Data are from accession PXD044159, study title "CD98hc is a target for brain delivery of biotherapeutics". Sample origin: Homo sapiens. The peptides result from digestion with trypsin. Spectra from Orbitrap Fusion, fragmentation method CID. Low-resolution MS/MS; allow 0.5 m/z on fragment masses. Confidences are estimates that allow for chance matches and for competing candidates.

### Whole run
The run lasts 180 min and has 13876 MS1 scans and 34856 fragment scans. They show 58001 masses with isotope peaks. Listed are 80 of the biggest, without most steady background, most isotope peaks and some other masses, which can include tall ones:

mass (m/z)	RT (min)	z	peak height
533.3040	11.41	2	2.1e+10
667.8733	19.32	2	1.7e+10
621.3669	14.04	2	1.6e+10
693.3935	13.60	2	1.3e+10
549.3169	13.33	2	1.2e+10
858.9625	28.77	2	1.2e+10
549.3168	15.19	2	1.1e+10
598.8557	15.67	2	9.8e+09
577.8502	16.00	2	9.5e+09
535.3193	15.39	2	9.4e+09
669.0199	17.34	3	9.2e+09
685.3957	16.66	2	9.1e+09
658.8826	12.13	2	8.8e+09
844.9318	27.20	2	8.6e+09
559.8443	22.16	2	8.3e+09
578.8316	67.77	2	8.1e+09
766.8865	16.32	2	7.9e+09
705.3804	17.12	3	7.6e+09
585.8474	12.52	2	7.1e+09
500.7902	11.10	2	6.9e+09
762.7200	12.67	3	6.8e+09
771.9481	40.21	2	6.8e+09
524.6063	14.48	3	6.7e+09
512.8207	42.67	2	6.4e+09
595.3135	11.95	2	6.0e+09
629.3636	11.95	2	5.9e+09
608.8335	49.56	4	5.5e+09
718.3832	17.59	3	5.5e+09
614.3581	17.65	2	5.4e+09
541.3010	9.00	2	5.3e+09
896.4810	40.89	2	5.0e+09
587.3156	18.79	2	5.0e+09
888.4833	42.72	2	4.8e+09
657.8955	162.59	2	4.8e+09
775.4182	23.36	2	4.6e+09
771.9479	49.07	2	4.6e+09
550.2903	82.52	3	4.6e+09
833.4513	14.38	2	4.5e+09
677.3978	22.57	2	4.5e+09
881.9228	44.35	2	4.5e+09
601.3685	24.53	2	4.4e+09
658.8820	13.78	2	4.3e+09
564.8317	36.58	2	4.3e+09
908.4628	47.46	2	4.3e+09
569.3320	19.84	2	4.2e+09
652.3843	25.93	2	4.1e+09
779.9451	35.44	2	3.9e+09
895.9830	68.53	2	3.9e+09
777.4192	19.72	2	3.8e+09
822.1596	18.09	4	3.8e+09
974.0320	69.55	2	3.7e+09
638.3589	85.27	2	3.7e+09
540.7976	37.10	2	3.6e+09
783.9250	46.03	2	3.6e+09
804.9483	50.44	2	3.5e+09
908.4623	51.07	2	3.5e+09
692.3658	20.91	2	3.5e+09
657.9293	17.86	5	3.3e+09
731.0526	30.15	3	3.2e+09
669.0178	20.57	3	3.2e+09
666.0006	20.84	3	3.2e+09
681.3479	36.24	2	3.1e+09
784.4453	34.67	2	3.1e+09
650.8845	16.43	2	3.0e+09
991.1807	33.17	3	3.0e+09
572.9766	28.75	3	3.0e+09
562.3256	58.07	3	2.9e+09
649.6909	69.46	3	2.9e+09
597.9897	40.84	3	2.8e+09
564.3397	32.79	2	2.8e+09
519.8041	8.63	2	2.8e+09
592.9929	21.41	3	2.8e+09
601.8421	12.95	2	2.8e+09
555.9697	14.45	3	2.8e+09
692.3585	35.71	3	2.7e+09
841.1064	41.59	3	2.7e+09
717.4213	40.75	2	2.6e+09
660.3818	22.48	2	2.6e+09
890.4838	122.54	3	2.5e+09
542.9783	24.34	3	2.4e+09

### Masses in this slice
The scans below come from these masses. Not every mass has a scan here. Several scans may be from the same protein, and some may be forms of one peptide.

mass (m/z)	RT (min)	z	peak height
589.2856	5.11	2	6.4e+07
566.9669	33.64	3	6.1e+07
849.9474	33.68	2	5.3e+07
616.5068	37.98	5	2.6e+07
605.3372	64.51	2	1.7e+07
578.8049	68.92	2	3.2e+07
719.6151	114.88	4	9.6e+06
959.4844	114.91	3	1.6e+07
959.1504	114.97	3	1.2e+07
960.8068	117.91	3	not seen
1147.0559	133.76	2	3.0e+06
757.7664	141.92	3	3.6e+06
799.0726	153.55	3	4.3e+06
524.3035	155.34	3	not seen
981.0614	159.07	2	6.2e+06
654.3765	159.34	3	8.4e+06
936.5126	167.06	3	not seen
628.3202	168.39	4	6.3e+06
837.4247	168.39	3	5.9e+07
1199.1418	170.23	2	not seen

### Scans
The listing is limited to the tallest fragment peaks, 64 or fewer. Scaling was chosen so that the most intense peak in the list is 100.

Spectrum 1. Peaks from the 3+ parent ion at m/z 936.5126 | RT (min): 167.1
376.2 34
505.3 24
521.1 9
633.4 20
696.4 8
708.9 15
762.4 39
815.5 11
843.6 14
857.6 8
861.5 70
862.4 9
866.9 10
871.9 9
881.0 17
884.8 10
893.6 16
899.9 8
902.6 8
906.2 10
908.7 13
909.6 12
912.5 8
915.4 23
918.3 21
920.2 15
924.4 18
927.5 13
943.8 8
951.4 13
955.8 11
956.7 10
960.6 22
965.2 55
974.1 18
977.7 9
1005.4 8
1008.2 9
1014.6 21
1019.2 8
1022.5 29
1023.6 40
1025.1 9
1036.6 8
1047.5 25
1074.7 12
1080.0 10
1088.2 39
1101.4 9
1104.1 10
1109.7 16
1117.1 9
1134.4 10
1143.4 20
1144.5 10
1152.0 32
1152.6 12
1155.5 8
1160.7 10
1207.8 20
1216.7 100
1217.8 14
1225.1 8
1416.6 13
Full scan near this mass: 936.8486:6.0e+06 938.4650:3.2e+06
Ion assignments: 1216.7 = b24²⁺, 861.5 = y5, 965.2 = b20-H2O²⁺, 1023.6 = b21²⁺, 762.4 = y4, 1088.2 = b22²⁺, 376.2 = y1, 1152.0 = b23²⁺, 1022.5 = b10, 1047.5 = y7, 505.3 = y2, 915.4 = b19-H2O²⁺, 960.6 = y6, 1014.6 = b21-H2O²⁺, 1207.8 = b24-H2O²⁺, 633.4 = y3, 974.1 = b20²⁺, 924.4 = b19²⁺, 881.0 = b18²⁺, 893.6 = y15²⁺, 708.9 = b14²⁺, 951.4 = b9, 1416.6 = b14, 815.5 = b17-H2O²⁺, 1160.7 = y8, 871.9 = b18-H2O²⁺, 1101.4 = b11-H2O, 862.4 = y5 13C, 1005.4 = b10-NH3, 696.4 = y11²⁺
Proposed sequence: AVDHINSTIAPALISSGLSVVEQEK[+229.1629]
Probability: 99%
Other contenders: -
Protein: Gamma-enolase (ENO2, P09104)

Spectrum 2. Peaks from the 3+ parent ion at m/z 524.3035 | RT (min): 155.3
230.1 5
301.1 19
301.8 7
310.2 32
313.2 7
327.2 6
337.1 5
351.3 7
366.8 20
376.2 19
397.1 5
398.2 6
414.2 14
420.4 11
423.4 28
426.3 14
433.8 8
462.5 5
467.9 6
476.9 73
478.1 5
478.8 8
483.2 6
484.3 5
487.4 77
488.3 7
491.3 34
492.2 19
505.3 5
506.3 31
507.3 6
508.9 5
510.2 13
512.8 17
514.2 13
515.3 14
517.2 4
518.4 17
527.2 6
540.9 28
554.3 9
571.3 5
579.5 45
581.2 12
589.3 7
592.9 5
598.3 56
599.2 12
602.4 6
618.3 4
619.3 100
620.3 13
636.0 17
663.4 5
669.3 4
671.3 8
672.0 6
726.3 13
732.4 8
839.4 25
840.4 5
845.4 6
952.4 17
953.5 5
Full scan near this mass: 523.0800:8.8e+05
Ion assignments: 619.3 = y3, 487.4 = y6²⁺, 476.9 = b9²⁺, 598.3 = b6 or b11²⁺, 579.5 = y8²⁺, 491.3 = y2, 310.2 = y3²⁺, 423.4 = y5²⁺, 540.9 = b10²⁺, 839.4 = b8, 366.8 = y4²⁺, 301.1 = b3, 376.2 = y1, 636.0 = y9²⁺, 952.4 = b9, 518.4 = prec-H2O³⁺, 414.2 = b4, 510.2 = b5-NH3, 620.3 = y3 13C, 726.3 = b7, 420.4 = b8²⁺, 671.3 = y10²⁺, 732.4 = y4, 589.3 = b11-H2O²⁺, 527.2 = b5, 845.4 = y5, 840.4 = b8 13C, 230.1 = b2, 953.5 = b9 13C, 397.1 = b4-NH3
Proposed sequence: DNALLAQLIQDK[+229.1629]
Probability: 99%
Other contenders: -
Protein: Syntaxin-binding protein 1 (STXBP1, P61764)

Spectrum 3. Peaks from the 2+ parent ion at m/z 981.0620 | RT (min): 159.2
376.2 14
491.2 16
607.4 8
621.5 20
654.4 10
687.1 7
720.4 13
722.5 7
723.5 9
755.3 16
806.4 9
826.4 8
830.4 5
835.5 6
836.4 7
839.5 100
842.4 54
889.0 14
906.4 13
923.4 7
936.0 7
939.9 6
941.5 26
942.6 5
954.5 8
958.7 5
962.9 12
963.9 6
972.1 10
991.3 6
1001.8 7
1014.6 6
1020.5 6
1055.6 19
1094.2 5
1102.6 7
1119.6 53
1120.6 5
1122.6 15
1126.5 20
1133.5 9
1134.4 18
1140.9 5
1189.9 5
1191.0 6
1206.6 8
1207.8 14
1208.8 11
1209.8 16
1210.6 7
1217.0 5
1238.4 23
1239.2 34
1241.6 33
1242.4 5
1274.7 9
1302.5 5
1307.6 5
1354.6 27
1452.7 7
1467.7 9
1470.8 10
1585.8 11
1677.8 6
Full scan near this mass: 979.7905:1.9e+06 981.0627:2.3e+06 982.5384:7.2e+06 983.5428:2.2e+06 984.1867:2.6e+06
Ion assignments: 839.5 = y13²⁺, 842.4 = y5, 1119.6 = b11, 1241.6 = y9, 1354.6 = y10, 941.5 = y6, 1126.5 = y8, 621.5 = y9²⁺, 1055.6 = y7, 755.3 = y4, 491.2 = y2, 889.0 = y14²⁺, 376.2 = y1, 720.4 = b7, 906.4 = b9, 1585.8 = b15, 1470.8 = b14, 654.4 = y3, 972.1 = prec-H2O²⁺, 1467.7 = y11, 1206.6 = b12, 607.4 = b6, 1102.6 = b11-NH3, 923.4 = y6-H2O, 1452.7 = b14-H2O, 835.5 = b8, 1020.5 = b10, 1677.8 = y13, 1120.6 = b11 13C, 1242.4 = y9 13C, 830.4 = y13-H2O²⁺, 1307.6 = b13, 942.6 = y6 13C
Proposed sequence: AIVPILLDANVSTYDK[+229.1629]
Probability: 99%
Other contenders: -
Protein: Syntaxin-binding protein 1 (STXBP1, P61764)

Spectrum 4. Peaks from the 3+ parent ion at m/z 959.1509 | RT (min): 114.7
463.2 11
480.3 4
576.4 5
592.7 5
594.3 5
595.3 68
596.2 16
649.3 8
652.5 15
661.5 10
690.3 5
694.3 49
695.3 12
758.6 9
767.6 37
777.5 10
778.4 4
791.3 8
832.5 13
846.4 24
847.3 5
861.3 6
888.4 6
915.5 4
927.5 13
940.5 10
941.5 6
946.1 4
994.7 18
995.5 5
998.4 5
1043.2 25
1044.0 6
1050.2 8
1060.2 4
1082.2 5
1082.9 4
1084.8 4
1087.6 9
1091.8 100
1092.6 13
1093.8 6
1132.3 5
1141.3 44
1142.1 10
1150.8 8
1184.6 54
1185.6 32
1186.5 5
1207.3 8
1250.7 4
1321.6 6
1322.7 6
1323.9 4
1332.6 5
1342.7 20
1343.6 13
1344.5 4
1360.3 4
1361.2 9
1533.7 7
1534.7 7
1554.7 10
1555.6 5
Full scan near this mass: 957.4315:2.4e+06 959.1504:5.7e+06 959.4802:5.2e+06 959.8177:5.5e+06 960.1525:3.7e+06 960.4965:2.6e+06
Ion assignments: 1091.8 = y17²⁺, 595.3 = b3, 1184.6 = y8, 694.3 = b4, 1141.3 = y18²⁺, 767.6 = y11²⁺, 1185.6 = y8 13C, 1043.2 = y16²⁺, 846.4 = b13²⁺, 1342.7 = b10, 994.7 = y15²⁺, 596.2 = b3 13C, 1343.6 = b10 13C, 695.3 = b4 13C, 463.2 = y2, 777.5 = y5, 940.5 = y6, 661.5 = y9²⁺, 1554.7 = b12, 1087.6 = y7, 791.3 = b5, 1050.2 = b16²⁺, 1533.7 = y11, 1534.7 = y11 13C, 1321.6 = y9, 941.5 = y6 13C, 1322.7 = y9 13C, 888.4 = b6, 576.4 = y3, 1555.6 = b12 13C, 690.3 = y4, 480.3 = b2, 946.1 = y14²⁺, 1250.7 = b20²⁺, 778.4 = y5 13C
Proposed sequence: [+229.1629]-SYDVPPPPMEPDHPFYSNISK[+229.1629]
Probability: 99%
Other contenders: -
Protein: Phosphoglycerate mutase 1 (PGAM1, P18669) (or a close relative)

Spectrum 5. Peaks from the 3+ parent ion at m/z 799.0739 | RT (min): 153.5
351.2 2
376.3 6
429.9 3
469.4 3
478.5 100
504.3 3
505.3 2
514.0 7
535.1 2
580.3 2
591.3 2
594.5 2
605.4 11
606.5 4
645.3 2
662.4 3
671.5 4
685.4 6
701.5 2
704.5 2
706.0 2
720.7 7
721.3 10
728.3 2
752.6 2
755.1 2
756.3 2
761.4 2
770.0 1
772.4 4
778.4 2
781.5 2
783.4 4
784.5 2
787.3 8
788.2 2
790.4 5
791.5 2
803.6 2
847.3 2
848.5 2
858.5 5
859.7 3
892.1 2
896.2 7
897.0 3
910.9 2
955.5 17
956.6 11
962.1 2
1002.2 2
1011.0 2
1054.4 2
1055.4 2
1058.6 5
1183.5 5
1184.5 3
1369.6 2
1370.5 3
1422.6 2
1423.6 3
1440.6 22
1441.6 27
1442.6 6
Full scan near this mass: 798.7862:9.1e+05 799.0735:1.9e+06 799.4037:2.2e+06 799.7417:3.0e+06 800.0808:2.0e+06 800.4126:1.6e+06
Ion assignments: 478.5 = y7²⁺, 1440.6 = b12, 955.5 = y7, 605.4 = y3, 956.6 = y7 13C, 514.0 = y8²⁺, 685.4 = b11²⁺, 376.3 = y1, 858.5 = y6, 1183.5 = b10, 790.4 = b7, 671.5 = y10²⁺, 606.5 = y3 13C, 772.4 = b7-H2O, 429.9 = y6²⁺, 662.4 = y10-H2O²⁺, 504.3 = y2, 1184.5 = b10 13C, 859.7 = y6 13C, 1369.6 = b11, 1054.4 = b9, 791.5 = b7 13C, 704.5 = y4
Proposed sequence: DPTFDTITYEWAPPGVTQK[+229.1629]
Probability: 99%
Other contenders: -
Protein: LIM and cysteine-rich domains protein 1 (LMCD1, Q9NZU5)

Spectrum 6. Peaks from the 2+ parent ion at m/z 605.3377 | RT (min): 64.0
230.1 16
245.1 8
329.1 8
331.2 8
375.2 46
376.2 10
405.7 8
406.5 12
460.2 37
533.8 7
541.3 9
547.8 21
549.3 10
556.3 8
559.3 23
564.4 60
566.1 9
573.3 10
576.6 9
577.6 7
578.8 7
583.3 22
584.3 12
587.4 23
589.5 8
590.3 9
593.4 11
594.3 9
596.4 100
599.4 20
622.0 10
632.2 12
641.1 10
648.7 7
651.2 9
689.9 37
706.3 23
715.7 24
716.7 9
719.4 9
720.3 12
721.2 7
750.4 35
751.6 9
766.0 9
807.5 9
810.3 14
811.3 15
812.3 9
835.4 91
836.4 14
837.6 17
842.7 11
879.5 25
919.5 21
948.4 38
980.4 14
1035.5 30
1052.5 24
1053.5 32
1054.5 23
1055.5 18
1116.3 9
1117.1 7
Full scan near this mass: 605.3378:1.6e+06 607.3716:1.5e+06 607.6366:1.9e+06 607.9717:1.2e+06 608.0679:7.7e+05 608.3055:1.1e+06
Ion assignments: 596.4 = prec-H2O²⁺, 835.4 = b5, 375.2 = y3, 948.4 = b6, 460.2 = b2, 750.4 = y6, 1035.5 = b7, 879.5 = y7, 706.3 = b4, 559.3 = b3, 836.4 = b5 13C, 376.2 = y3 13C, 541.3 = b3-H2O, 651.2 = y5, 245.1 = y2-NH3, 331.2 = b1
Proposed sequence: [+229.1629]-TEVFEISR
Probability: 99%
Other contenders: -
Protein: Platelet-derived growth factor subunit B (PDGFB, P01127)

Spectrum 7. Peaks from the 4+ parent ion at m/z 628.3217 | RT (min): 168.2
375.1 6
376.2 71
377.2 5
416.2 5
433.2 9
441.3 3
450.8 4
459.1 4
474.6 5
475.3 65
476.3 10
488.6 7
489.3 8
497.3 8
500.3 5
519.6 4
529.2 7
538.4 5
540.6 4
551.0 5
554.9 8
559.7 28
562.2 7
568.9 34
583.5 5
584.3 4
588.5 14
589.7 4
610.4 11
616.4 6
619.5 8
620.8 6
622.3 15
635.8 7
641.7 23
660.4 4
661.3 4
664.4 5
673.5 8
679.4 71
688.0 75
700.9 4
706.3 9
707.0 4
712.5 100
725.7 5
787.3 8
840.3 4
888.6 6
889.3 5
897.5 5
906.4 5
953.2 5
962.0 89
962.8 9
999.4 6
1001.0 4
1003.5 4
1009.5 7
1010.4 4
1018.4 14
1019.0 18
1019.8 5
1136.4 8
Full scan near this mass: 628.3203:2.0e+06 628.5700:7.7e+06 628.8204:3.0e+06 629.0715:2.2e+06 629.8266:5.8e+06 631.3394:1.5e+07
Ion assignments: 962.0 = b17²⁺, 688.0 = y10²⁺, 376.2 = y1, 475.3 = y2, 568.9 = b10²⁺, 559.7 = b10-H2O²⁺, 588.5 = y3, 1018.4 = b18²⁺, 476.3 = y2 13C, 1136.4 = b10, 377.2 = y1 13C, 897.5 = b16²⁺, 889.3 = b8, 840.3 = b15²⁺, 589.7 = y3 13C
Proposed sequence: AAHVFFTDSC[+57.0215]PDALFNELVK[+229.1629]
Probability: 99%
Other contenders: -
Protein: Syntaxin-binding protein 1 (STXBP1, P61764)

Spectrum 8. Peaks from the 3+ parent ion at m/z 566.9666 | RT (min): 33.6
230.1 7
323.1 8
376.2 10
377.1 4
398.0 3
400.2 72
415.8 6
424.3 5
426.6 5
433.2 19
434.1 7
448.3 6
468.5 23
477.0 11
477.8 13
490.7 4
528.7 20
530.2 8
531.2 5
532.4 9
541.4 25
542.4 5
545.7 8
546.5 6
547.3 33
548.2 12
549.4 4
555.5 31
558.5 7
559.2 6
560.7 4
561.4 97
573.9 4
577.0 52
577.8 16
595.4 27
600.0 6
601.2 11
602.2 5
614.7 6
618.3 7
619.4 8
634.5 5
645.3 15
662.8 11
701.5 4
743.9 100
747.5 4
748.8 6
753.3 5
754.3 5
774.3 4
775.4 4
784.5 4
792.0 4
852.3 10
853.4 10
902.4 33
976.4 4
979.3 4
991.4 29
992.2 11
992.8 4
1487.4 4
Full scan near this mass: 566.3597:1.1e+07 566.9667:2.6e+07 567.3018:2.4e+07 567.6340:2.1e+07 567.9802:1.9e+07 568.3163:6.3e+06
Ion assignments: 577.0 = b8²⁺, 547.3 = y3, 541.4 = b7²⁺, 468.5 = b6-H2O²⁺, 433.2 = y2, 548.2 = y3 13C, 477.0 = b6²⁺, 601.2 = y4-NH3, 662.8 = b10²⁺, 376.2 = y1, 852.3 = b5, 532.4 = b7-H2O²⁺, 618.3 = y4, 434.1 = y2 13C, 426.6 = b5²⁺, 602.2 = y4-NH3 13C, 753.3 = b4, 424.3 = y6²⁺
Proposed sequence: [+229.1629]-C[+57.0215]AYEVTQANGK[+229.1629]
Probability: 99%
Other contenders: -
Protein: Syntaxin-binding protein 1 (STXBP1, P61764)

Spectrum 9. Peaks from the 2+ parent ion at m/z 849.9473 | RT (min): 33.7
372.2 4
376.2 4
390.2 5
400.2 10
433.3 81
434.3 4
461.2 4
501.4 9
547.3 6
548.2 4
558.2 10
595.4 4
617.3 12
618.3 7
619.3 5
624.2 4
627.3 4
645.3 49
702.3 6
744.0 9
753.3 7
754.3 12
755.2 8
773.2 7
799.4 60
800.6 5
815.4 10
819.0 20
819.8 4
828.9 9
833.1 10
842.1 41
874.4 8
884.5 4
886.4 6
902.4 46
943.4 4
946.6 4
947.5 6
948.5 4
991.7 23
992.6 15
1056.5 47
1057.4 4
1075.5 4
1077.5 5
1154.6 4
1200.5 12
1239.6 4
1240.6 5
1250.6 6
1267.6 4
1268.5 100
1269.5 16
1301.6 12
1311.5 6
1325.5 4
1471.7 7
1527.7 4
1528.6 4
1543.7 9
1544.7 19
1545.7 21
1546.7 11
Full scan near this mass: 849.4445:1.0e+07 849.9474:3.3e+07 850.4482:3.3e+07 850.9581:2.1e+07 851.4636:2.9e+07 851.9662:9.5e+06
The same neutral mass as scan 8, in a different charge state and at about the same time. The peaks in common include scan 8's b4, y1 and y3.
Ion assignments: 433.3 = y2 or a2, 753.3 = b4, 547.3 = y3, 390.2 = b1, 461.2 = b2, 946.6 = y7, 376.2 = y1, 1075.5 = y8, 624.2 = b3
Proposed sequence: [+229.1629]-C[+57.0215]AYEVTQANGK[+229.1629]
Probability: 90%
Other contenders: -
Protein: Syntaxin-binding protein 1 (STXBP1, P61764)

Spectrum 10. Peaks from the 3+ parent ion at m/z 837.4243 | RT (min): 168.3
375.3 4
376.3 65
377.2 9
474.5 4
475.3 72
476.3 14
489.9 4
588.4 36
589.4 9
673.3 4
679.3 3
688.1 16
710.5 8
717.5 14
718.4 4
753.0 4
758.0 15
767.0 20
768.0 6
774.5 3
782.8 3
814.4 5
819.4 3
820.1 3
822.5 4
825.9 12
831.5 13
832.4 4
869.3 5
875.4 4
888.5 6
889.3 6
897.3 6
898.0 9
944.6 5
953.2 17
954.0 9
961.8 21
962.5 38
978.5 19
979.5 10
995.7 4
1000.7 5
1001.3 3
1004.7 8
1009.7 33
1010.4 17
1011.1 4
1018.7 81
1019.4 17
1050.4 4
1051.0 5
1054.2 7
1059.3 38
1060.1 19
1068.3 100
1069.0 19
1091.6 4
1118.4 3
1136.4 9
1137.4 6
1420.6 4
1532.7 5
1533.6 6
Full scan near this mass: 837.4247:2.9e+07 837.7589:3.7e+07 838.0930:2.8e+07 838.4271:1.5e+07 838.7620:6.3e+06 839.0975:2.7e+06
Same neutral mass as scan 7, in a different charge state and at about the same time. Recurring here: that scan's b10, b16²⁺, b17²⁺, b18²⁺, y1, y2, y3 and y10²⁺.
Ion assignments: 1068.3 = b19²⁺, 1018.7 = b18²⁺, 475.3 = y2, 376.3 = y1, 1059.3 = b19-H2O²⁺, 588.4 = y3, 1009.7 = b18-H2O²⁺, 961.8 = b17²⁺, 767.0 = b14²⁺, 978.5 = y6, 953.2 = b17-H2O²⁺ or b17-NH3²⁺, 688.1 = y10²⁺, 758.0 = b14-H2O²⁺, 717.5 = y4, 476.3 = y2 13C, 831.5 = y5, 979.5 = y6 13C, 377.2 = y1 13C, 589.4 = y3 13C, 1136.4 = b10, 710.5 = b13²⁺, 897.3 = b16²⁺, 889.3 = b8, 888.5 = b16-H2O²⁺, 1137.4 = b10 13C, 1533.6 = b14 13C, 814.4 = y5-NH3, 1532.7 = b14, 718.4 = y4 13C, 832.4 = y5 13C, 1091.6 = y7, 673.3 = b6, 489.9 = y6²⁺, 1118.4 = b10-H2O, 774.5 = b7
Proposed sequence: AAHVFFTDSC[+57.0215]PDALFNELVK[+229.1629]
Probability: 99%
Other contenders: -
Protein: Syntaxin-binding protein 1 (STXBP1, P61764)

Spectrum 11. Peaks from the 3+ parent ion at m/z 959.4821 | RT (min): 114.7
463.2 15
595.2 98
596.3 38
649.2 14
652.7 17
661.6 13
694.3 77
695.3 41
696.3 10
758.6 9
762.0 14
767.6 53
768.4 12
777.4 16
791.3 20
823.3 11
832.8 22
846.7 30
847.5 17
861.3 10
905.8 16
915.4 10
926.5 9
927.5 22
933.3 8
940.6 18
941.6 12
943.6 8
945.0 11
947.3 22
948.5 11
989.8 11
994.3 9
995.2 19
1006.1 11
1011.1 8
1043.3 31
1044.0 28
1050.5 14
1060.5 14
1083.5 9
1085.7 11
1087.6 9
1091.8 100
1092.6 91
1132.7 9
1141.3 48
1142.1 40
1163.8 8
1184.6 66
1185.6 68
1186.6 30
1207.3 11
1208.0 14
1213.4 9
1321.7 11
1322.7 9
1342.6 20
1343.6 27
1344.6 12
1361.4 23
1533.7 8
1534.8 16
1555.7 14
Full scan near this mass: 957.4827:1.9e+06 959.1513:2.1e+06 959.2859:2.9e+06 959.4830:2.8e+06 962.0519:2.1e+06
Ion assignments: none
Proposed sequence: no confident match

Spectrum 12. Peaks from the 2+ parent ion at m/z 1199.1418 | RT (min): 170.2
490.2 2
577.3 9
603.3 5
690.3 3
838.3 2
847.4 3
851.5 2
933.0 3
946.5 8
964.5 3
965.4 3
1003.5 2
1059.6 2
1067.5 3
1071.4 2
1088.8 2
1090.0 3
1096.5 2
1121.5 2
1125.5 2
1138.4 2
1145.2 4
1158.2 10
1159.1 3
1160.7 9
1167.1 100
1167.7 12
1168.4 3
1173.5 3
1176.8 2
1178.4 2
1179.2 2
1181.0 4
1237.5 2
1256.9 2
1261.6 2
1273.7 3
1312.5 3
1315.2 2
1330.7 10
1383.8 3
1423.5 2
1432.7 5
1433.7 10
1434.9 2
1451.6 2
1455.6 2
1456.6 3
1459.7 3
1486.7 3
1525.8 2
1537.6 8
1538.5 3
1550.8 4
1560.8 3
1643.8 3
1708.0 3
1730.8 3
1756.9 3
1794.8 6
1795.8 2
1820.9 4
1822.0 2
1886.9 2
Ion assignments: 1330.7 = y10, 1433.7 = b11-H2O, 577.3 = b3, 1160.7 = y8, 946.5 = y6, 1794.8 = b14, 603.3 = y3, 1820.9 = y14, 1550.8 = b12, 1459.7 = y11, 1708.0 = y13, 690.3 = b4, 1067.5 = b7, 1560.8 = y12, 847.4 = y5, 1273.7 = y9, 1096.5 = a8, 490.2 = y2, 1237.5 = b9, 1451.6 = b11, 1795.8 = b14 13C, 1822.0 = y14 13C, 1059.6 = y7
Proposed sequence: [+229.1629]-MTDIM[+15.9949]TEGITIVEDINK[+229.1629]
Probability: 99%
Other contenders: -
Protein: Syntaxin-binding protein 1 (STXBP1, P61764)

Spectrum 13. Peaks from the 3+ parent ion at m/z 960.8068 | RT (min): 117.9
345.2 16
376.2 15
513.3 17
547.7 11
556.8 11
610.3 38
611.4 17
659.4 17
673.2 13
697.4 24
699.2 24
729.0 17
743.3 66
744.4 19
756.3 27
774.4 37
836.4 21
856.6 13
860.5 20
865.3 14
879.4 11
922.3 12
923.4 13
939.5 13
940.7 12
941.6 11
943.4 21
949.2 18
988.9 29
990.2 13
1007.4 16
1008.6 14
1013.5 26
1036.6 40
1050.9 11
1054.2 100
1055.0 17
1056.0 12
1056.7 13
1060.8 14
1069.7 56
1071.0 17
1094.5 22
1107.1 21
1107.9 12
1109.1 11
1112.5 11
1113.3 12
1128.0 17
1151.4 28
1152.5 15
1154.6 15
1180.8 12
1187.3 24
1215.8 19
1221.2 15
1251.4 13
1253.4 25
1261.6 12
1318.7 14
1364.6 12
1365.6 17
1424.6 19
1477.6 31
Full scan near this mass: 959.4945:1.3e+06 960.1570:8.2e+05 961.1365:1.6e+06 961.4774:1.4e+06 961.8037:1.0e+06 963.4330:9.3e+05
Ion assignments: 1036.6 = b7, 610.3 = y3, 756.3 = b12²⁺, 697.4 = y4, 1094.5 = y7, 836.4 = b5, 860.5 = y5, 1424.6 = b11, 611.4 = y3 13C, 513.3 = y2, 729.0 = y10²⁺, 1007.4 = y6, 376.2 = y1, 865.3 = y13²⁺, 856.6 = y13-H2O²⁺, 673.2 = b4, 923.4 = b6, 1261.6 = y20²⁺
Proposed sequence: [+229.1629]-ESQVYSLDSADSFQSFYSPHK[+229.1629]
Probability: 99%
Other contenders: -
Protein: Syntaxin-binding protein 1 (STXBP1, P61764)

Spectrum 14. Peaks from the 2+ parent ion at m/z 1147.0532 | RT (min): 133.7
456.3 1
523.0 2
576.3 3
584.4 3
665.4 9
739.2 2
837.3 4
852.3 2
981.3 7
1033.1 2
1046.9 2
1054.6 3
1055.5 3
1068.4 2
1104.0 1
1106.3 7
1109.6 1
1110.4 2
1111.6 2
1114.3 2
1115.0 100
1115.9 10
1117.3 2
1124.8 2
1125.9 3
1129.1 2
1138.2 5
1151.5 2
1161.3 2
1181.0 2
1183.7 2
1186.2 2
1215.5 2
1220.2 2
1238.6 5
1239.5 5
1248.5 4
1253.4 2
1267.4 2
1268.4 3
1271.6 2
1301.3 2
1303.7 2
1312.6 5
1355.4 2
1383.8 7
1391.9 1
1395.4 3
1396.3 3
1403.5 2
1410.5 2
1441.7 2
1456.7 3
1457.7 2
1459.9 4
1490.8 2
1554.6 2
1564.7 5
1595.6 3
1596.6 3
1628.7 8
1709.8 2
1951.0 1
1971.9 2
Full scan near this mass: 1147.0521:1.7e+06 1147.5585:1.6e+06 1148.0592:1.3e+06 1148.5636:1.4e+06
Ion assignments: 665.4 = y5, 1628.7 = b12, 981.3 = b6, 1138.2 = prec-H2O²⁺, 1312.6 = y11, 837.3 = y7, 1456.7 = b10, 576.3 = b3, 1215.5 = b8, 1068.4 = b7, 1971.9 = b15, 852.3 = b5, 1554.6 = y13, 1457.7 = b10 13C
Proposed sequence: [+229.1629]-MSQYLESM[+15.9949]QIGDTIEFR
Probability: 99%
Other contenders: -
Protein: NADH-cytochrome b5 reductase 3 (CYB5R3, P00387)

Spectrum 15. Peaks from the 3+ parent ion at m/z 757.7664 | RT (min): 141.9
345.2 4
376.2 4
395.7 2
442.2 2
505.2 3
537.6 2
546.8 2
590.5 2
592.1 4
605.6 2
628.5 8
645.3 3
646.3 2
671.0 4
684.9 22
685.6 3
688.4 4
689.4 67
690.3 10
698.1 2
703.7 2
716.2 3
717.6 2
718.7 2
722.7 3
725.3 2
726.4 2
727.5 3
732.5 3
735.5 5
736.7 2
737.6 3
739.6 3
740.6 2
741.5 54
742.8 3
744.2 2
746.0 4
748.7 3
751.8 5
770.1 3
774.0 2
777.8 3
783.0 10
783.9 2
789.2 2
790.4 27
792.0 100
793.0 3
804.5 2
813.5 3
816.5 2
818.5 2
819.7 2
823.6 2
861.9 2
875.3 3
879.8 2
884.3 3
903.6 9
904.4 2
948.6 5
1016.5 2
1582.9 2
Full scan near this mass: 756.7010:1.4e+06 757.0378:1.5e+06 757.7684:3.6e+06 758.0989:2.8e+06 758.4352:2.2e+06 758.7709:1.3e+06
Ion assignments: 792.0 = b14²⁺, 689.4 = y4, 741.5 = b13²⁺, 790.4 = y5, 684.9 = b12²⁺, 690.3 = y4 13C, 783.0 = b14-H2O²⁺, 903.6 = y6, 628.5 = b11²⁺, 948.6 = b17²⁺, 751.8 = prec-H2O³⁺, 376.2 = y1, 345.2 = y4²⁺, 592.1 = y3, 505.2 = y2, 546.8 = b10²⁺, 1582.9 = b14
Proposed sequence: REPLPSLEAVYLITPSEK[+229.1629]
Probability: 99%
Other contenders: -
Protein: Syntaxin-binding protein 1 (STXBP1, P61764)

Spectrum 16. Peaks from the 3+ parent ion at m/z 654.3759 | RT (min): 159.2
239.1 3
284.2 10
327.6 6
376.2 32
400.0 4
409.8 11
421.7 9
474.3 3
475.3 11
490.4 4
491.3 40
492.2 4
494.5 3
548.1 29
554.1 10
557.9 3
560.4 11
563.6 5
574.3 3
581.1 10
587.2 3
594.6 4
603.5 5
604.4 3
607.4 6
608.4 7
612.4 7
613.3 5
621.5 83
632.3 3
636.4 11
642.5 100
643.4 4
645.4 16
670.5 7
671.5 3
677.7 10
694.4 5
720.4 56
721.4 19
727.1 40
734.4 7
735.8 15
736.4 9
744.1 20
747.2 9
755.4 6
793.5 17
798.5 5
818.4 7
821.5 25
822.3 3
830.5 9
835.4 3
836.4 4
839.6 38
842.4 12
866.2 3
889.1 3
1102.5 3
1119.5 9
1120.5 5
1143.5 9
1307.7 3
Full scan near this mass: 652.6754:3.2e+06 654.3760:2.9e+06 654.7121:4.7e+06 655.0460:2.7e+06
Same neutral mass as scan 3, at another charge and at about the same time. Shared peaks include that scan's b13, y1, y2, y4, y5, y9²⁺, y13²⁺ and y14²⁺.
Ion assignments: 621.5 = y9²⁺, 720.4 = b7, 727.1 = b14-H2O²⁺, 491.3 = y2, 839.6 = y13²⁺, 376.2 = y1, 721.4 = b7 13C, 793.5 = b15²⁺, 645.4 = b13-H2O²⁺, 735.8 = b14²⁺, 842.4 = y5, 560.4 = b11²⁺, 284.2 = b3, 677.7 = y10²⁺, 830.5 = y13-H2O²⁺, 421.7 = y5²⁺, 1119.5 = b11, 734.4 = y11²⁺, 755.4 = y4, 327.6 = y3²⁺, 607.4 = b6, 1120.5 = b11 13C, 492.2 = y2 13C, 1307.7 = b13, 889.1 = y14²⁺, 474.3 = y2-NH3, 835.4 = b8
Proposed sequence: AIVPILLDANVSTYDK[+229.1629]
Probability: 99%
Other contenders: -
Protein: Syntaxin-binding protein 1 (STXBP1, P61764)

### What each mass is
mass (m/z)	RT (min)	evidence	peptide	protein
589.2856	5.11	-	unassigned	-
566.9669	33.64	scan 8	[+229.1629]-C[+57.0215]AYEVTQANGK[+229.1629]	STXBP1
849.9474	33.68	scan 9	[+229.1629]-C[+57.0215]AYEVTQANGK[+229.1629]	STXBP1
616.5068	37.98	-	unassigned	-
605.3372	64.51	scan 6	[+229.1629]-TEVFEISR	PDGFB
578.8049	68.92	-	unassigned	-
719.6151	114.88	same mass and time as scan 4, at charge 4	[+229.1629]-SYDVPPPPMEPDHPFYSNISK[+229.1629]	PGAM1 (or a close relative)
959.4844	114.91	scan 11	unassigned	-
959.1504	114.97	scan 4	[+229.1629]-SYDVPPPPMEPDHPFYSNISK[+229.1629]	PGAM1 (or a close relative)
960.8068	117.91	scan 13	[+229.1629]-ESQVYSLDSADSFQSFYSPHK[+229.1629]	STXBP1
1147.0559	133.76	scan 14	[+229.1629]-MSQYLESM[+15.9949]QIGDTIEFR	CYB5R3
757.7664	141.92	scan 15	REPLPSLEAVYLITPSEK[+229.1629]	STXBP1
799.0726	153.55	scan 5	DPTFDTITYEWAPPGVTQK[+229.1629]	LMCD1
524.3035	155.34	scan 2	DNALLAQLIQDK[+229.1629]	STXBP1
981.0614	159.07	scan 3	AIVPILLDANVSTYDK[+229.1629]	STXBP1
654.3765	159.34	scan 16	AIVPILLDANVSTYDK[+229.1629]	STXBP1
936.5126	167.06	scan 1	AVDHINSTIAPALISSGLSVVEQEK[+229.1629]	ENO2
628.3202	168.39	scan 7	AAHVFFTDSC[+57.0215]PDALFNELVK[+229.1629]	STXBP1
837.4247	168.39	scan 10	AAHVFFTDSC[+57.0215]PDALFNELVK[+229.1629]	STXBP1
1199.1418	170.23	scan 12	[+229.1629]-MTDIM[+15.9949]TEGITIVEDINK[+229.1629]	STXBP1

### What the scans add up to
- Scans 2, 3, 7, 8, 9, 10, 12, 13, 15 and 16: 7 peptides of Syntaxin-binding protein 1 (STXBP1, P61764). These scans cover residues 47-63, 65-82, 101-120, 141-161, 197-208, 389-404 and 552-562 of its 594 residues.